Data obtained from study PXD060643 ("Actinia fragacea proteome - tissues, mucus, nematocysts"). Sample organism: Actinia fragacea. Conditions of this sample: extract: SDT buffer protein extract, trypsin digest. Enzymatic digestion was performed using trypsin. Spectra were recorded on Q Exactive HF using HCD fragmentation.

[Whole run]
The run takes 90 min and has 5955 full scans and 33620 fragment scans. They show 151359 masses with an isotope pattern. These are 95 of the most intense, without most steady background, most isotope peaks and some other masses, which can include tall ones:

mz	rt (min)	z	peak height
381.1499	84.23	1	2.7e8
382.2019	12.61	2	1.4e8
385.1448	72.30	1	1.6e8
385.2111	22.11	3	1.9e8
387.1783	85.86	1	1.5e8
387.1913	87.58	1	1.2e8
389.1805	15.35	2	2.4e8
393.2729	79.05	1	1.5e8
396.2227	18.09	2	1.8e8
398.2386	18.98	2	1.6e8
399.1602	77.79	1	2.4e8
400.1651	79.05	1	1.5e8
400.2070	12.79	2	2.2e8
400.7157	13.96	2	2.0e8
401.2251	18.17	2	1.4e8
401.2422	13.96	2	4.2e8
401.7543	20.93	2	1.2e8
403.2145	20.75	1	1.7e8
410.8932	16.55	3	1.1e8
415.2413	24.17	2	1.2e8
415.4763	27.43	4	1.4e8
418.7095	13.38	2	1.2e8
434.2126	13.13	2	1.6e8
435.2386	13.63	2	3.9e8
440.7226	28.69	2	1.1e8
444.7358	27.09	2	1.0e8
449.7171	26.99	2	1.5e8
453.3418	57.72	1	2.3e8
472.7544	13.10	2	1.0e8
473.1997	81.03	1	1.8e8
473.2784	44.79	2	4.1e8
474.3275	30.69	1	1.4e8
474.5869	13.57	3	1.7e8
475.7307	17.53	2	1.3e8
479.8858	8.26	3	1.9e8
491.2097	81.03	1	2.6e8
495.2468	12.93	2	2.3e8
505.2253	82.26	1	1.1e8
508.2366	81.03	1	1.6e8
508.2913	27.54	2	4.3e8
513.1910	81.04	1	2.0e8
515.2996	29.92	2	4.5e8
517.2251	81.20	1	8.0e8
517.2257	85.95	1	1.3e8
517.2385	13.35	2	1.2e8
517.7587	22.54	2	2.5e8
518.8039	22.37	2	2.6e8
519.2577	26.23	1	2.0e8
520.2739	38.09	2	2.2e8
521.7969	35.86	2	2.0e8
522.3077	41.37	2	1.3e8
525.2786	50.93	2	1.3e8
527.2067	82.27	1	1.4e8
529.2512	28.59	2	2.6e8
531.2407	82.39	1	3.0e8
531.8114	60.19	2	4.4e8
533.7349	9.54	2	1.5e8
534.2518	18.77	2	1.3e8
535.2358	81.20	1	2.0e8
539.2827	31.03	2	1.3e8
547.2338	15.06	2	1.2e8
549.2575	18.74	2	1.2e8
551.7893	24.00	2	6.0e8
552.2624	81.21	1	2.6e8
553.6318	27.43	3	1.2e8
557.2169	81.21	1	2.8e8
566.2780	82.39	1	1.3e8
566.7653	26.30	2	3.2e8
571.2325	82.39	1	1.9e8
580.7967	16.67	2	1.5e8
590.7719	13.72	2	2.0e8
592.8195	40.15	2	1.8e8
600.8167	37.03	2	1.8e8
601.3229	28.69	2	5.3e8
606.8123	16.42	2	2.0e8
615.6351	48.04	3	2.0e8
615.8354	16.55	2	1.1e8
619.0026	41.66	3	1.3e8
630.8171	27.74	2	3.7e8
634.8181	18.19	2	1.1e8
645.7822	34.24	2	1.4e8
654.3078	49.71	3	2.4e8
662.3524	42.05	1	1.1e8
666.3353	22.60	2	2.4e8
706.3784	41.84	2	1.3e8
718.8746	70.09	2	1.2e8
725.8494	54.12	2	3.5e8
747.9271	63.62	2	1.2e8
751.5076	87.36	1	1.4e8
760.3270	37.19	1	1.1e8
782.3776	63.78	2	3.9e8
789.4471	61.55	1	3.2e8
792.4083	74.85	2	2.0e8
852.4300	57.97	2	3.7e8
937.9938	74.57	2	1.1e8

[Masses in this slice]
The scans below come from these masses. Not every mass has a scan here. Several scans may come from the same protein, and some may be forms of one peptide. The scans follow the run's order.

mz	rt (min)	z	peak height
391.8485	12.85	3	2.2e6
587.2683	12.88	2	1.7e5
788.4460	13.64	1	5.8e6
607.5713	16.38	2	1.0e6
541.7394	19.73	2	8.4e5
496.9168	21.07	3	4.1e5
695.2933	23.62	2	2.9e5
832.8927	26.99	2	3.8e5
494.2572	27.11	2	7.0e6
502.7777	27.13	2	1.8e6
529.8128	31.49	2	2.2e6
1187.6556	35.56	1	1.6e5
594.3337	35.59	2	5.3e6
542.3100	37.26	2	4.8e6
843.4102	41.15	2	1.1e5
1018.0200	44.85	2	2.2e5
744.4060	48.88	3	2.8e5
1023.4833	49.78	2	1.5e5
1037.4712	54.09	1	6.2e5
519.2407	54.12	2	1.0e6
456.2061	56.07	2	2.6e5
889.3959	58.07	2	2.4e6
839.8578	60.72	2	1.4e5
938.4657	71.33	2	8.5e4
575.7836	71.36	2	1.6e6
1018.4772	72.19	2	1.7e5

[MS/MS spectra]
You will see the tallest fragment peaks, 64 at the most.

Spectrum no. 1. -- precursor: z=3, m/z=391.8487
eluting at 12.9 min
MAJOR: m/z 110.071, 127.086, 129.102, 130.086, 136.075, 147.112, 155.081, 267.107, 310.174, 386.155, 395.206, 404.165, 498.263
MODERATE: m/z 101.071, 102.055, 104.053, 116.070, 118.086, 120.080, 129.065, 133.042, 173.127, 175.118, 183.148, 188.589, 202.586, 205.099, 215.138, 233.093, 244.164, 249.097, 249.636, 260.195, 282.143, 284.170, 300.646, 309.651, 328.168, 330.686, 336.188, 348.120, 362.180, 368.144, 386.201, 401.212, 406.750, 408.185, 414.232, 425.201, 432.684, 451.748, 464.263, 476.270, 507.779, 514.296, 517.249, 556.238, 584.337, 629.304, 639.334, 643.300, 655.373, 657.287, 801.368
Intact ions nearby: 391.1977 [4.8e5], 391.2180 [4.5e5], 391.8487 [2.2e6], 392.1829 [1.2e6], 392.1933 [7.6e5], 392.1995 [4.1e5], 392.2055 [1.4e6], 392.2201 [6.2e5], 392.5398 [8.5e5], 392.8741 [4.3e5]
Likeliest peptide: HEHITMDYK (0.99)
Peaks accounted for: 386.155 b3-H2O, 129.102 y1-H2O, 136.075 imm(Y), 147.112 y1, 310.174 y2, 110.071 imm(H), 130.086 y1-NH3, 404.165 b3, 267.107 b2, 104.053 imm(M), 309.651 b5^2, 300.646 b5-H2O^2, 657.287 y5, 348.120 int(TMD), 102.055 imm(E), 425.201 y3, 432.684 b7^2, 249.097 b2-H2O, 233.093 int(TM), 202.586 b3^2, 205.099 int(TM-CO), 215.138 int(IT), 556.238 y4, 517.249 b4

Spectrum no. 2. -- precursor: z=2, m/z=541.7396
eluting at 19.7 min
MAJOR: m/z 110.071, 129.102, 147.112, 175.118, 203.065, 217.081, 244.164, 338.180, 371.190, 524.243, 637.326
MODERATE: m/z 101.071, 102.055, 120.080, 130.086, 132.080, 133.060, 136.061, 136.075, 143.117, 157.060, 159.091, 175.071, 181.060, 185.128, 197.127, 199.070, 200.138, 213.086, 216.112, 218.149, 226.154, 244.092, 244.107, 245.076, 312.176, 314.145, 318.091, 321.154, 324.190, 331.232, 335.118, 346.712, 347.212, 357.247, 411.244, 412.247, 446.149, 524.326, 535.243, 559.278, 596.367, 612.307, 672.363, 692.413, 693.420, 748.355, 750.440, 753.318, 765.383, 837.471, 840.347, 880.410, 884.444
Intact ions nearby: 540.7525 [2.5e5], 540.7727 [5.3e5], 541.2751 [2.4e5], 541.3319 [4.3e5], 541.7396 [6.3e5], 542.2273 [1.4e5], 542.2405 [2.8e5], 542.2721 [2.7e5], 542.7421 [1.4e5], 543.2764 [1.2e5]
Likeliest peptide: SDDQIGEYR (0.99)
Peaks accounted for: 524.243 y4, 637.326 y5, 338.180 y2, 175.118 y1, 203.065 b2, 136.075 imm(Y), 880.410 y7, 318.091 b3, 175.071 a2, 765.383 y6, 101.071 imm(Q), 446.149 b4, 748.355 y6-NH3, 102.055 imm(E), 321.154 y2-NH3

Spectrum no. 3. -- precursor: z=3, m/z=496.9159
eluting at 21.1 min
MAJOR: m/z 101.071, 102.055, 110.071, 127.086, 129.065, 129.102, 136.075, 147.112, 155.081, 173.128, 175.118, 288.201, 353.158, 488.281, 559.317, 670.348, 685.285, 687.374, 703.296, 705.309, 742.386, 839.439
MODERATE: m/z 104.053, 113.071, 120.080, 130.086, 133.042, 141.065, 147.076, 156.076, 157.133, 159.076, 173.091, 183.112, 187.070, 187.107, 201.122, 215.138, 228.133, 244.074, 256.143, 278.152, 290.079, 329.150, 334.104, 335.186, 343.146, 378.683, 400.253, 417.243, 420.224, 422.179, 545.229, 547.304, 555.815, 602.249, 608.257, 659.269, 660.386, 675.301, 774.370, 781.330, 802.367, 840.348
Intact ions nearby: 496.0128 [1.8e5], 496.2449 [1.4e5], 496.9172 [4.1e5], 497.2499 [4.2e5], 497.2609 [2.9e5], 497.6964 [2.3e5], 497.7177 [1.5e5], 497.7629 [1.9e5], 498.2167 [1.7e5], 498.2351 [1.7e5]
Likeliest peptide: DRDGTGTVQAAELR (0.99)
Peaks accounted for: 559.317 y5, 703.296 b7, 687.374 y6, 685.285 b7-H2O, 288.201 y2, 488.281 y4, 175.118 y1, 102.055 imm(E), 670.348 y6-NH3, 101.071 imm(Q), 335.186 y6-H2O^2, 774.370 a8, 417.243 y3, 802.367 b8, 602.249 b6, 675.301 a7, 343.146 b7-H2O^2, 545.229 b5

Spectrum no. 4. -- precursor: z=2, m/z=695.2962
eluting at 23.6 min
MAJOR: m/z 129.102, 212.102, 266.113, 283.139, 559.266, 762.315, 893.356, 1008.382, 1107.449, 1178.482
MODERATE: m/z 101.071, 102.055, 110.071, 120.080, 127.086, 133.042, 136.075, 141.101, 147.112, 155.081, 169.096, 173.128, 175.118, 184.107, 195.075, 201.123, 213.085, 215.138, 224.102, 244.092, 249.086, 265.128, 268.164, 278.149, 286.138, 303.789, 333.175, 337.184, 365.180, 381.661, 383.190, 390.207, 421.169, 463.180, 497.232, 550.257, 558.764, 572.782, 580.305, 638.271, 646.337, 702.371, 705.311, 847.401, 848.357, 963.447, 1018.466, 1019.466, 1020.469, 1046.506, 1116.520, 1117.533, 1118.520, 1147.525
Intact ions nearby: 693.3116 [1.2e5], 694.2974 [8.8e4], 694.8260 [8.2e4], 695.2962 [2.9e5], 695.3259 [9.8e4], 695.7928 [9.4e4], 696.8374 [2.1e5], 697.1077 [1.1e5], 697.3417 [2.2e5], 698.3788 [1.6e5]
Likeliest peptide: NPAVDMPC[+57.0215]DSQR (0.99)
Peaks accounted for: 762.315 y6, 1008.382 y8, 212.102 b2, 893.356 y7, 1107.449 y9, 283.139 b3, 266.113 b3-NH3, 1178.482 y10, 169.096 int(PA), 390.207 y3, 175.118 y1, 383.190 int(PAVD), 497.232 b5, 195.075 b2-NH3, 101.071 imm(Q), 141.101 int(PA-CO), 365.180 b4-NH3, 265.128 b3-H2O, 638.271 y11^2, 381.661 y6^2, 286.138 int(AVD), 184.107 a2, 268.164 int(PAV), 133.042 imm(C(cam))

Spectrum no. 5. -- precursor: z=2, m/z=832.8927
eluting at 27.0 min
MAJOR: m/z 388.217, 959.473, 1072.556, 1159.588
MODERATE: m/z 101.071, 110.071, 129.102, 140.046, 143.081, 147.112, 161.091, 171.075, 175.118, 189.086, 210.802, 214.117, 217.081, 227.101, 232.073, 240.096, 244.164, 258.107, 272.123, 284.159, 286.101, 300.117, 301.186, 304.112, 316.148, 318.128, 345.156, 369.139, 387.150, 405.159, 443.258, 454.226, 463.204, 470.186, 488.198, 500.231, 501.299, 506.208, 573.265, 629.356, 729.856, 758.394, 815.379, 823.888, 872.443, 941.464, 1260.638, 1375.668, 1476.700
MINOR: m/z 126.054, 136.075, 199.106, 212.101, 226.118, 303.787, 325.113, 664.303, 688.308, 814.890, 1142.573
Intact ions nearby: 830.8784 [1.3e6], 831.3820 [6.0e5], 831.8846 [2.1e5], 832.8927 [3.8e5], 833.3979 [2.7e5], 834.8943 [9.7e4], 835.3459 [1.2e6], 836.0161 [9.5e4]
Likeliest peptide: TSTDTSLSNEQLSGPK (0.90)
Peaks accounted for: 959.473 y9, 1159.588 y11, 1072.556 y10, 388.217 y4, 872.443 y8, 1260.638 y12, 189.086 b2, 161.091 a2, 1375.668 y13, 301.186 y3, 387.150 b4-H2O, 405.159 b4, 272.123 b3-H2O, 629.356 y6, 217.081 int(TD), 129.102 y1-H2O, 501.299 y5, 758.394 y7, 171.075 b2-H2O, 244.164 y2, 300.117 int(TDT-H2O), 488.198 b5-H2O, 729.856 y14-H2O^2, 286.101 int(STD-H2O), 318.128 int(TDT), 823.888 parent-H2O^2, 258.107 int(EQ), 941.464 y9-H2O, 147.112 y1, 101.071 imm(Q), 304.112 int(STD), 284.159 y3-NH3, 506.208 b5, 240.096 int(EQ-H2O), 1476.700 y14, 1142.573 y11-NH3, 688.308 b7-H2O

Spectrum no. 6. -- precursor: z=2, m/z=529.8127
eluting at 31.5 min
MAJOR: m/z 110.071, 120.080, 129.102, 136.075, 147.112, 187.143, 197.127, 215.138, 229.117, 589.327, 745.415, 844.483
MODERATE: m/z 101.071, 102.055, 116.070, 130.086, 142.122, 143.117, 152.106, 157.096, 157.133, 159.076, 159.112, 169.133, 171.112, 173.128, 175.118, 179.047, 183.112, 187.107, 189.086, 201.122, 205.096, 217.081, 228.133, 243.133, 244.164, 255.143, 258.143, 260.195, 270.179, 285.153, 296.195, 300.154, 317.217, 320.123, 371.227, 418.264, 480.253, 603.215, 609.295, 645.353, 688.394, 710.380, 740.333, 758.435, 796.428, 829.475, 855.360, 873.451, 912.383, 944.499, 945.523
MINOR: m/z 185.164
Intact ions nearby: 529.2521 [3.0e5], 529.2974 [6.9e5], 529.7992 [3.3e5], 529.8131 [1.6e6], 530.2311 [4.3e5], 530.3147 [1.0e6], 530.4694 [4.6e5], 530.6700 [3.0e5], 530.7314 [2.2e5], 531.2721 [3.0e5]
Likeliest peptide: LTVGVGNTGIK (0.99)
Peaks accounted for: 745.415 y8, 844.483 y9, 215.138 b2, 589.327 y6, 187.143 a2, 129.102 y1-H2O, 197.127 b2-H2O, 147.112 y1, 201.122 int(TV), 173.128 int(TV-CO), 688.394 y7, 945.523 y10, 130.086 y1-NH3, 260.195 y2, 157.096 int(VG), 317.217 y3, 296.195 b3-H2O, 183.112 int(TV-H2O), 418.264 y4, 371.227 b4, 143.117 int(GI-CO), 171.112 int(GI), 258.143 y5-NH3^2, 159.076 int(TG)

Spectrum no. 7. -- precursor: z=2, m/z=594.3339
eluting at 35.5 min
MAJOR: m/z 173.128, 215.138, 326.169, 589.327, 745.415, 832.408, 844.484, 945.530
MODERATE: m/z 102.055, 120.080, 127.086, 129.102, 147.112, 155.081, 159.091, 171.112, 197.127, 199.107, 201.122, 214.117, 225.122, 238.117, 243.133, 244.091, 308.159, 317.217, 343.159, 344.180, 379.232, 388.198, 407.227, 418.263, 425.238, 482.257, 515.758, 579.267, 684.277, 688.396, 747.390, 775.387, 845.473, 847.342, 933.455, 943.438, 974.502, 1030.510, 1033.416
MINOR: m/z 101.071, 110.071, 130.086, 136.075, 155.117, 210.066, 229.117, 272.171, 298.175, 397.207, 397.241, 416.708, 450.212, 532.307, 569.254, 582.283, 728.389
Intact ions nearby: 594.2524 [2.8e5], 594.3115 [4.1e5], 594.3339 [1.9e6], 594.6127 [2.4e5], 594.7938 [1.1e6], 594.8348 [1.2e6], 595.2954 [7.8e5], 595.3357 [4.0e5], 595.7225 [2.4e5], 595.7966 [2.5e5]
Compared with scan 6, the neutral mass is about 129.04 Da heavier. Recurring here: scan 6's y1, y3, y4, y6, y7, y8, y9 and y10. Moved by the same mass: scan 6's b2 to 344.180 (b3 here).
Likeliest peptide: ELTVGVGNTGIK (0.99)
Peaks accounted for: 745.415 y8, 215.138 a2, 589.327 y6, 326.169 b3-H2O, 945.530 y10, 844.484 y9, 173.128 int(TV-CO), 243.133 b2, 688.396 y7, 129.102 y1-H2O, 225.122 b2-H2O, 201.122 int(TV), 344.180 b3, 147.112 y1, 214.117 int(GVG), 102.055 a1, 171.112 int(GI), 418.263 y4, 317.217 y3, 482.257 b5-H2O, 425.238 b4-H2O, 130.086 y1-NH3, 532.307 y5, 728.389 y8-NH3

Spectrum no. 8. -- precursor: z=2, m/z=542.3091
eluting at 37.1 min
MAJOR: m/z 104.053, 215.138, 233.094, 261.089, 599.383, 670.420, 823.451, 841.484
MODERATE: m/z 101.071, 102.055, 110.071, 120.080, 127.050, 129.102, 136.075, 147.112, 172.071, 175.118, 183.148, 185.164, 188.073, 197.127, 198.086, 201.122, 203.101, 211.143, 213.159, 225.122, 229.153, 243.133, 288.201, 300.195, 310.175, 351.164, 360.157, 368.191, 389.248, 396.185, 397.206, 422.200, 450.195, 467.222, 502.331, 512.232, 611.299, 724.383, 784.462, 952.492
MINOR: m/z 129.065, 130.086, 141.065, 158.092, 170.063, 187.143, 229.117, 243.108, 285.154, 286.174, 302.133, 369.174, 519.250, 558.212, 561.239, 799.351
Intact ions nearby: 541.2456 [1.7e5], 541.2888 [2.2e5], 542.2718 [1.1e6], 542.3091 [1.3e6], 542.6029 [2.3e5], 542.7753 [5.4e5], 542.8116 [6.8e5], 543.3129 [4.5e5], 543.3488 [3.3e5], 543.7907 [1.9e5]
Likeliest peptide: ELGNAPLTIR (0.99)
Peaks accounted for: 599.383 y5, 841.484 y8, 215.138 a2, 670.420 y6, 467.222 b5-H2O, 175.118 y1, 225.122 b2-H2O, 389.248 y3, 172.071 int(GN), 102.055 a1, 502.331 y4, 300.195 y5^2, 243.133 b2, 784.462 y7, 396.185 b4-H2O, 288.201 y2, 211.143 int(PL), 183.148 int(PL-CO), 243.108 int(GNA), 158.092 y1-NH3, 285.154 int(LGN)
Likely co-fragmented peptide: MEVLVDSYK, 2+, precursor 542.27. Ions: 147.112 y1, 261.089 b2, 310.175 y2, 360.157 b3, 397.206 y3, 512.232 y4, 611.299 y5, 724.383 y6, 823.451 y7, 952.492 y8

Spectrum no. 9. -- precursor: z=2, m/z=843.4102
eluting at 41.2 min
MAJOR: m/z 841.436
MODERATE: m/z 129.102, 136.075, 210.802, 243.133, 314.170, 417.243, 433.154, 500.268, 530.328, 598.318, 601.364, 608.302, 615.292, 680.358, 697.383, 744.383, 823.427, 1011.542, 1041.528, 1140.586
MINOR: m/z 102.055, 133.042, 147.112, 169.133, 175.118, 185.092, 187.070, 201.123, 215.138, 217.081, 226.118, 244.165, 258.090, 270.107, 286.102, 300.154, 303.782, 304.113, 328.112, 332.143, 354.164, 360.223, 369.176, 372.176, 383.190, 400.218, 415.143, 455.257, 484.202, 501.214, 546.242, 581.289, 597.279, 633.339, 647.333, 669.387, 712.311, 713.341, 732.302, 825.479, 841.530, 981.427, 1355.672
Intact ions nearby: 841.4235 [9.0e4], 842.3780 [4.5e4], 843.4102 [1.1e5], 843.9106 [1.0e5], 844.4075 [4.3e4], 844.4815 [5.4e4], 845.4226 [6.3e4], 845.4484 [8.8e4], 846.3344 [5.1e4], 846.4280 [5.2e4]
Likeliest peptide: SSEEIEGLPPGGGLESK (0.99)
Peaks accounted for: 841.436 y9, 433.154 b4, 744.383 y8, 129.102 y1-H2O, 1140.586 y12, 1011.542 y11, 823.427 y9-H2O, 102.055 imm(E), 304.113 b3, 300.154 int(IEG), 286.102 b3-H2O, 647.333 y7, 372.176 int(EEI), 147.112 y1, 501.214 int(EEIE), 546.242 b5, 354.164 int(EEI-H2O), 415.143 b4-H2O, 732.302 b7

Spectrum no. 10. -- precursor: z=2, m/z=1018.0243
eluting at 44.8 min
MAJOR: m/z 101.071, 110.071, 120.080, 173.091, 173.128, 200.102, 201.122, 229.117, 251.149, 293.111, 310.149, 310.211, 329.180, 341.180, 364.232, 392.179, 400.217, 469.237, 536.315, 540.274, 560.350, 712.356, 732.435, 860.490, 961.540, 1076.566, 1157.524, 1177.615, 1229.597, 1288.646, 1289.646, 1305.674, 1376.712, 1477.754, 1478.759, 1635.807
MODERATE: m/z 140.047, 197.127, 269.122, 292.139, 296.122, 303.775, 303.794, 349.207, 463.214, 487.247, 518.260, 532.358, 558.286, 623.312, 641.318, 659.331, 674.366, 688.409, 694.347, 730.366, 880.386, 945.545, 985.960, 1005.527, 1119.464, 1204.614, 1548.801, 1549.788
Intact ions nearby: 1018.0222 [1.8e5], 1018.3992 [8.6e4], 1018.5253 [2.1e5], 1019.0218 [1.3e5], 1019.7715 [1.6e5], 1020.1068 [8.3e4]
Likeliest peptide: SLQASATAQTDTGAPVIIHPG (0.99)
Peaks accounted for: 732.435 y7, 310.149 y3, 329.180 b3, 1305.674 y13, 1376.712 y14, 101.071 imm(Q), 1177.615 y12, 400.217 b4, 1478.759 y15 M+1, 1477.754 y15, 540.274 b6-H2O, 1289.646 y13-NH3 M+1, 1288.646 y13-NH3, 560.350 int(PVIIH), 200.102 int(QA), 173.091 y2, 201.122 b2, 536.315 y5, 173.128 a2, 1076.566 y11, 712.356 b8-H2O, 110.071 imm(H), 469.237 b5-H2O, 961.540 y10, 251.149 int(IH), 310.211 int(PVI), 364.232 int(IIH), 860.490 y9, 487.247 b5, 197.127 int(PV), 641.318 b7-H2O, 558.286 b6, 292.139 y3-H2O, 730.366 b8, 1548.801 y16, 659.331 b7

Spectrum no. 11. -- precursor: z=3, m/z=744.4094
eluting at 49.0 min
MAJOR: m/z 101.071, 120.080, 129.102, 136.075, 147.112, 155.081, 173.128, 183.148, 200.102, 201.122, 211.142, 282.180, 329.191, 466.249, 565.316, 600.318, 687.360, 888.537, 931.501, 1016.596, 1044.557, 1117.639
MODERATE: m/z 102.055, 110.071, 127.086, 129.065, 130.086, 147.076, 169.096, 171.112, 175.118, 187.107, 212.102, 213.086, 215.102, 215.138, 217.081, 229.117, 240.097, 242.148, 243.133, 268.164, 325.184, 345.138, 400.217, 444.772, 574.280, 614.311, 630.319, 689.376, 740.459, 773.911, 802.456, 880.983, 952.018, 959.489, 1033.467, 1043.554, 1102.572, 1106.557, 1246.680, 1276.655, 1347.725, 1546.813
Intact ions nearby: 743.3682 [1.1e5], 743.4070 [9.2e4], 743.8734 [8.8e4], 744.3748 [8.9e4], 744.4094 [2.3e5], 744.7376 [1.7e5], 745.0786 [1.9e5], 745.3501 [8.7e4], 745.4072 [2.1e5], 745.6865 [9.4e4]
Likeliest peptide: SLQAATIAQTETGAPLIVHPGR (0.99)
Peaks accounted for: 888.537 y8, 173.128 a2, 101.071 imm(Q), 201.122 b2, 466.249 y4, 329.191 y3, 1016.596 y10, 1117.639 y11, 565.316 y5, 282.180 int(APL), 444.772 y8^2, 773.911 y15^2, 175.118 y1, 102.055 imm(E), 1347.725 y13, 1246.680 y12, 952.018 b19^2, 1546.813 y15, 880.983 y17^2, 400.217 b4, 110.071 imm(H)

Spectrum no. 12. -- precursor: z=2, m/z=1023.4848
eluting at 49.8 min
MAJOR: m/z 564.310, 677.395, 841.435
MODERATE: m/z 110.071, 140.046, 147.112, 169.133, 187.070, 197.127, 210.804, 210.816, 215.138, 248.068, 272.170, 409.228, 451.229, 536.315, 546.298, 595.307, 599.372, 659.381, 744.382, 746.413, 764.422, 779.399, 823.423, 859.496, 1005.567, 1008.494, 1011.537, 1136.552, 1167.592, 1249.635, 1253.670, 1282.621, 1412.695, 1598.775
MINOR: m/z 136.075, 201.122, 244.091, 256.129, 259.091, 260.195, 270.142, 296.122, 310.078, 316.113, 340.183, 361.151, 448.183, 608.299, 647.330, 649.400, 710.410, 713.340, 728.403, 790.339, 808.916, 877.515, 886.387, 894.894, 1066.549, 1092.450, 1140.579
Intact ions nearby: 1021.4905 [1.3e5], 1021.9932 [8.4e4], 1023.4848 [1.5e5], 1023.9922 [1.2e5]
Compared with scan 9, this peptide measures about 360.15 Da heavier. Shared peaks include scan 9's y1, y7, y8, y9, y11 and y12. Shifted by that mass: scan 9's b7 to 1092.450 (b10 here).
Likeliest peptide: SC[+57.0215]LSSEEIEGLPPGGGLESK (0.99)
Peaks accounted for: 841.435 y9, 744.382 y8, 248.068 b2, 1253.670 y13, 823.423 y9-H2O, 1011.537 y11, 1598.775 y16, 147.112 y1, 1140.579 y12, 361.151 b3, 448.183 b4, 1092.450 b10, 647.330 y7

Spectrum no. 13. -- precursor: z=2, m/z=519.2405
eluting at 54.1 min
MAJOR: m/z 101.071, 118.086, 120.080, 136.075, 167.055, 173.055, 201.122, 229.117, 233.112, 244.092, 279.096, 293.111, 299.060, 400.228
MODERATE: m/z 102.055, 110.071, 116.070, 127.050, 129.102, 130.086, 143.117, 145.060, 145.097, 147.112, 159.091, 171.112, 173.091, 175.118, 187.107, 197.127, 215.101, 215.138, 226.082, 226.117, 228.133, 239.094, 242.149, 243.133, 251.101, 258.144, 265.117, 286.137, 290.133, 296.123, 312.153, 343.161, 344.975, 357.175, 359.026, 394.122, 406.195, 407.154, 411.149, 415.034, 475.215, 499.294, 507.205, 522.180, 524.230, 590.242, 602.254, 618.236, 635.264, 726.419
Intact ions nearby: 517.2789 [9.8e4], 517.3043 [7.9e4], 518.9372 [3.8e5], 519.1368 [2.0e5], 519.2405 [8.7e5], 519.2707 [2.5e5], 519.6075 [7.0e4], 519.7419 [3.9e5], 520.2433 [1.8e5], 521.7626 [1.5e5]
Likeliest peptide: IDYDQIGDV (0.99)
Peaks accounted for: 118.086 y1, 136.075 imm(Y), 233.112 y2, 229.117 b2, 101.071 imm(Q), 201.122 a2, 635.264 b5, 522.180 int(DYDQ), 407.154 int(YDQ), 507.205 b4, 394.122 int(DYD), 286.137 int(IGD), 290.133 y3, 618.236 b5-NH3, 357.175 int(DQI), 215.101 y2-H2O

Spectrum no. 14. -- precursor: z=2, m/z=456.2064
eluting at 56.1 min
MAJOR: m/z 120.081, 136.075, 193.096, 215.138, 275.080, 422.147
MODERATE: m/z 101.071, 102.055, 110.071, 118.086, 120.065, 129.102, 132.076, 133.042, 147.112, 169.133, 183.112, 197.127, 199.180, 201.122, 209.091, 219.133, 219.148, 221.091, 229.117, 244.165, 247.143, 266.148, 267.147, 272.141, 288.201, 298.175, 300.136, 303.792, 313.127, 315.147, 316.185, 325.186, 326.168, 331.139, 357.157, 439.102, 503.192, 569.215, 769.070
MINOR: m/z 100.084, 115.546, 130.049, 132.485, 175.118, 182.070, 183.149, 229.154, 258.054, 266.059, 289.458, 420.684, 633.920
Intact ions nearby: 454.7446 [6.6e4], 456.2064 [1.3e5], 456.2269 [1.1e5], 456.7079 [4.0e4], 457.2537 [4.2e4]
Likeliest peptide: NC[+57.0215]FFQPV (0.95)
Peaks accounted for: 215.138 y2, 120.081 imm(F), 422.147 b3, 275.080 b2, 101.071 imm(Q), 118.086 y1, 569.215 b4, 197.127 y2-H2O, 325.186 y3-H2O, 133.042 imm(C(cam)), 326.168 y3-NH3, 258.054 b2-NH3

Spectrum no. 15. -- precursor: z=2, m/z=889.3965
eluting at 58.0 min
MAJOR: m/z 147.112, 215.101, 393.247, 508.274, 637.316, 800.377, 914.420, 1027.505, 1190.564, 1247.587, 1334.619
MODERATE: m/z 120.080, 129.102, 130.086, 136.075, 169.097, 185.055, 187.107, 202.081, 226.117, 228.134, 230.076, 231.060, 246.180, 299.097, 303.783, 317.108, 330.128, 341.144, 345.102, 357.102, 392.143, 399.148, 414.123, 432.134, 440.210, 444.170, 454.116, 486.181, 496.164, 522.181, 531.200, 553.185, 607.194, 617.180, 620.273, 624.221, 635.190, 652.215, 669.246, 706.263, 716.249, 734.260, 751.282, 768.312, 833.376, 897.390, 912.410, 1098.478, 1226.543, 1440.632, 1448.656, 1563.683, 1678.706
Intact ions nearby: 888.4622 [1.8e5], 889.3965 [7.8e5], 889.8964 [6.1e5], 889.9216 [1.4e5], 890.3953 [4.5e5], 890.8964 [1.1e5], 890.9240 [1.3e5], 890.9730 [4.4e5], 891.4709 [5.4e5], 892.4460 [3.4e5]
Likeliest peptide: VDDNSGYINYEDFVK (0.99)
Peaks accounted for: 914.420 y7, 1027.505 y8, 1247.587 y10, 1334.619 y11, 508.274 y4, 800.377 y6, 147.112 y1, 1190.564 y9, 393.247 y3, 215.101 b2, 637.316 y5, 330.128 b3, 136.075 imm(Y), 187.107 a2, 202.081 int(NS), 230.076 int(DN), 120.080 imm(F), 130.086 y1-NH3, 246.180 y2, 317.108 int(DNS), 897.390 y7-NH3, 522.181 int(NYED), 129.102 y1-H2O, 531.200 b5, 345.102 int(DDN), 1448.656 y12, 444.170 b4, 1563.683 y13, 734.260 b7-NH3, 231.060 int(DD), 751.282 b7, 228.134 int(IN), 392.143 int(EDF), 299.097 int(DNS-H2O), 1678.706 y14, 432.134 int(DDNS)

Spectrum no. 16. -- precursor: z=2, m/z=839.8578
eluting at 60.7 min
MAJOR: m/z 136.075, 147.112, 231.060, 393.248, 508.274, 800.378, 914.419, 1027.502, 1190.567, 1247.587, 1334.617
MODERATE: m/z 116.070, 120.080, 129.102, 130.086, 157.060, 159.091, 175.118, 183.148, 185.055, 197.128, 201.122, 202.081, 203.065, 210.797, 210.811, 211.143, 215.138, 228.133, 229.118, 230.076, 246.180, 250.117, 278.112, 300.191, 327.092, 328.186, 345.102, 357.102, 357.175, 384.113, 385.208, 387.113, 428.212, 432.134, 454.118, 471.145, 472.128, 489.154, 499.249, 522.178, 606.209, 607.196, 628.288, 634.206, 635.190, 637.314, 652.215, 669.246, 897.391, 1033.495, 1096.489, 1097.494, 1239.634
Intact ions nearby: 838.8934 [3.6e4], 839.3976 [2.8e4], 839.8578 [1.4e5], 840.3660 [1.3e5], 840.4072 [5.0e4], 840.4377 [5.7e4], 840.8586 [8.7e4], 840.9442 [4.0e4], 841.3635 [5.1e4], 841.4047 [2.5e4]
Compared with scan 15, the neutral mass is about 99.08 Da lighter. The peaks in common include scan 15's y4, y5, y6, y7, y8, y9, y10 and y11. Shifted by that mass: that scan's b4 to 345.102 (b3 here), b5 to 432.134 (b4 here), b7 to 652.215 (b6 here).
Likeliest peptide: DDNSGYINYEDFVK (0.99)
Peaks accounted for: 914.419 y7, 1027.502 y8, 1247.587 y10, 136.075 imm(Y), 800.378 y6, 1190.567 y9, 1334.617 y11, 508.274 y4, 231.060 b2, 147.112 y1, 393.248 y3, 202.081 int(NS), 345.102 b3, 637.314 y5, 203.065 a2, 635.190 b6-NH3, 432.134 b4, 120.080 imm(F), 897.391 y7-NH3, 634.206 b6-H2O, 472.128 b5-NH3, 230.076 int(DN), 652.215 b6, 129.102 y1-H2O, 130.086 y1-NH3, 278.112 int(NY), 327.092 b3-H2O, 246.180 y2, 471.145 b5-H2O, 228.133 int(IN), 522.178 int(NYED), 489.154 b5, 250.117 int(NY-CO)

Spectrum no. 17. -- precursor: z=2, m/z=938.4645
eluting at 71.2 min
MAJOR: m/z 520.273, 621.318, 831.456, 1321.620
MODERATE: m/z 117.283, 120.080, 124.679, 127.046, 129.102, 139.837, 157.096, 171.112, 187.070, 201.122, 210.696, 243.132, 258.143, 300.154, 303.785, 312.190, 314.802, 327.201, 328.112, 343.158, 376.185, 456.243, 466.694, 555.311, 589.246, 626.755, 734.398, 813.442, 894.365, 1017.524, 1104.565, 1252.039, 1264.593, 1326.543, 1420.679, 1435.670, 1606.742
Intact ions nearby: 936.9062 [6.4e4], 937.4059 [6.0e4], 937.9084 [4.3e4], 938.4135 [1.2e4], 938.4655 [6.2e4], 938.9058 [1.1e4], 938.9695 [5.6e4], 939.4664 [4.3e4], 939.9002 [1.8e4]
Likeliest peptide: GVIGEVGC[+57.0215]SWPLTPFEK (0.99)
Peaks accounted for: 520.273 y4, 831.456 y7, 1321.620 y11, 621.318 y5, 1606.742 y14, 120.080 imm(F), 1420.679 y12, 1017.524 y8, 129.102 a2, 813.442 y7-H2O, 1104.565 y9, 1264.593 y10, 456.243 b5, 343.158 int(GEVG), 300.154 int(IGE), 327.201 b4, 157.096 b2, 312.190 int(PLT), 258.143 y2-H2O, 171.112 int(IG), 187.070 int(GE), 555.311 b6, 734.398 y6

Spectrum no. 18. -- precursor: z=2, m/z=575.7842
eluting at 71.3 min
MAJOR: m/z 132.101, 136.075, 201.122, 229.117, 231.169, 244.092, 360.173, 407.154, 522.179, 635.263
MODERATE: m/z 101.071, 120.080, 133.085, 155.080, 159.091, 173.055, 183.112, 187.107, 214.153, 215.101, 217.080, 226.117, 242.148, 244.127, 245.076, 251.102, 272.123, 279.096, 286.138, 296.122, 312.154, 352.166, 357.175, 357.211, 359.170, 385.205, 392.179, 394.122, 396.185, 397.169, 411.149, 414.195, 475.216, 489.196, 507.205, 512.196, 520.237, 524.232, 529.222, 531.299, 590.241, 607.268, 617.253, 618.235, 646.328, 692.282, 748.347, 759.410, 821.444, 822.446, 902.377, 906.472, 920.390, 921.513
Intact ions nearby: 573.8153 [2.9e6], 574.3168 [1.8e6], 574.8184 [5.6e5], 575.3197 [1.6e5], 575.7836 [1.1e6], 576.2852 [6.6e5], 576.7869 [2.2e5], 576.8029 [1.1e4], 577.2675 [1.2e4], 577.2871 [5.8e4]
Compared with scan 13, the neutral mass is about 113.09 Da heavier. The peaks in common include scan 13's b2, b4 and b5. Shifted by that mass: scan 13's y1 to 231.169 (y2 here).
Likeliest peptide: IDYDQIGDVL (0.99)
Peaks accounted for: 132.101 y1, 635.263 b5, 201.122 a2, 229.117 b2, 407.154 int(YDQ), 136.075 imm(Y), 244.092 int(DQ), 231.169 y2, 522.179 int(DYDQ), 279.096 int(DY), 507.205 b4, 272.123 int(GDV), 286.138 int(IGD), 187.107 int(DV-CO), 748.347 b6, 394.122 int(DYD), 251.102 int(DY-CO), 357.175 int(DQI), 173.055 int(GD), 101.071 imm(Q), 414.195 int(DQIG), 618.235 b5-NH3, 617.253 b5-H2O, 385.205 y4-H2O, 607.268 a5, 920.390 b8, 392.179 b3, 214.153 int(QI-CO), 489.196 b4-H2O, 215.101 int(DV), 520.237 int(YDQI), 902.377 b8-H2O, 242.148 int(QI)

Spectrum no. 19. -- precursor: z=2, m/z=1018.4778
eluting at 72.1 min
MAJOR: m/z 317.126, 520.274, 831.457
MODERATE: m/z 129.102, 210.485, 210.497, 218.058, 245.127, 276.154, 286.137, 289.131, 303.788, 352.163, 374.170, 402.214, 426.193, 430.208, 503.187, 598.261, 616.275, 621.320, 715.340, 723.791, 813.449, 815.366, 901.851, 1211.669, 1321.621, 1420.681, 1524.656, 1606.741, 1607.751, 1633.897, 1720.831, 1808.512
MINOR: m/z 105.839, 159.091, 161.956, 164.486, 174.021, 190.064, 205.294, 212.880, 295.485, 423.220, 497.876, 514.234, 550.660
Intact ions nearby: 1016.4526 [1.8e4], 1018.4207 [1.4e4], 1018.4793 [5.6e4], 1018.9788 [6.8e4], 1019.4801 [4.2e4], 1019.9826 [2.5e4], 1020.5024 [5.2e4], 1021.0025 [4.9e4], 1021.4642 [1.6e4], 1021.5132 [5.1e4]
Against scan 17, this peptide measures about 160.03 Da heavier. Recurring here: scan 17's y4, y5, y7, y11, y12 and y14. Shifted by that mass: scan 17's b2 to 317.126 (b3 here), b5 to 616.275 (b6 here), b6 to 715.340 (b7 here).
Likeliest peptide: C[+57.0215]GVIGEVGC[+57.0215]SWPLTPFEK (0.99)
Peaks accounted for: 317.126 b3, 520.274 y4, 831.457 y7, 1321.621 y11, 218.058 b2, 1607.751 y14 M+1, 289.131 a3, 621.320 y5, 1606.741 y14, 430.208 b4, 1420.681 y12, 286.137 int(GEV), 813.449 y7-H2O, 129.102 y1-H2O, 616.275 b6, 402.214 a4, 374.170 int(PFE), 715.340 b7, 245.127 int(PF), 598.261 b6-H2O, 276.154 y2, 423.220 y3, 159.091 imm(W), 190.064 a2

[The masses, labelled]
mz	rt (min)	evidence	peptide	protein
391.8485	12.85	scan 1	HEHITMDYK	Phosphotriesterase-related protein-like (A0A6P8H7Q8)
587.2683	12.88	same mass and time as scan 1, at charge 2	HEHITMDYK	Phosphotriesterase-related protein-like (A0A6P8H7Q8)
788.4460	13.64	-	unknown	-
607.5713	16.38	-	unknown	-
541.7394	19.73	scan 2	SDDQIGEYR	Myosin-2 essential light chain-like (A0A6P8I212)
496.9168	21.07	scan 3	DRDGTGTVQAAELR	Myosin-2 essential light chain-like (A0A6P8I212)
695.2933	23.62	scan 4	NPAVDMPC[+57.0215]DSQR	a variant or close relative of Phosphotriesterase-related protein-like (A0A6P8H7Q8)
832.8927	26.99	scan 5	TSTDTSLSNEQLSGPK	SR-related and CTD-associated factor 4-like (A0A6P8IVC0)
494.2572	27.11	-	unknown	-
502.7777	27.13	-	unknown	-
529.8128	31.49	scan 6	LTVGVGNTGIK	Phosphotriesterase-related protein-like (A0A6P8H7Q8)
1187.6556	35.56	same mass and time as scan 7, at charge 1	ELTVGVGNTGIK	Phosphotriesterase-related protein-like (A0A6P8H7Q8)
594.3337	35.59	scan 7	ELTVGVGNTGIK	Phosphotriesterase-related protein-like (A0A6P8H7Q8)
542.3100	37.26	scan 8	ELGNAPLTIR	GPI-anchored protein pfl2 (A0A6P8H562)
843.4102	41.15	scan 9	SSEEIEGLPPGGGLESK	Protein phosphatase 1B-like (A0A6P8HZY8)
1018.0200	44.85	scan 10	SLQASATAQTDTGAPVIIHPG	Phosphotriesterase-related protein-like (A0A6P8H7Q8)
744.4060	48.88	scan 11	SLQAATIAQTETGAPLIVHPGR	a variant or close relative of Phosphotriesterase-related protein-like (A0A6P8H7Q8)
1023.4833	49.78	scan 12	SC[+57.0215]LSSEEIEGLPPGGGLESK	Protein phosphatase 1B-like (A0A6P8HZY8)
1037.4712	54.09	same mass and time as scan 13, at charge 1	IDYDQIGDV	Myosin-2 essential light chain-like (A0A6P8I212)
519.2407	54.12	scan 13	IDYDQIGDV	Myosin-2 essential light chain-like (A0A6P8I212)
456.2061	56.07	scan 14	NC[+57.0215]FFQPV	Phosphotriesterase-related protein-like (A0A6P8H7Q8)
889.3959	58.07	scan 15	VDDNSGYINYEDFVK	Myosin-2 essential light chain-like (A0A6P8I212)
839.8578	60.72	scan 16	DDNSGYINYEDFVK	Myosin-2 essential light chain-like (A0A6P8I212)
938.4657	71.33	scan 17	GVIGEVGC[+57.0215]SWPLTPFEK	Phosphotriesterase-related protein-like (A0A6P8H7Q8)
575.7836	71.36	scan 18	IDYDQIGDVL	Myosin-2 essential light chain-like (A0A6P8I212)
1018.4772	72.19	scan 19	C[+57.0215]GVIGEVGC[+57.0215]SWPLTPFEK	Phosphotriesterase-related protein-like (A0A6P8H7Q8)

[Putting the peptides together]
- Scans 1, 4, 6, 7, 10, 11, 14, 17 and 19: 9 peptides of Phosphotriesterase-related protein-like (LOC116288814, A0A6P8H7Q8, Actinia tenebrosa) or of its close relatives.
- Scans 2, 3, 13, 15, 16 and 18: 6 peptides of Myosin-2 essential light chain-like (LOC116297489, A0A6P8I212, Actinia tenebrosa). These scans cover residues 5-13, 27-36, 92-105 and 127-141 of its 146 residues.
- Scans 9 and 12: 2 peptides of Protein phosphatase 1B-like (LOC116297018, A0A6P8HZY8, Actinia tenebrosa). These scans cover residues 341-360 of its 393 residues.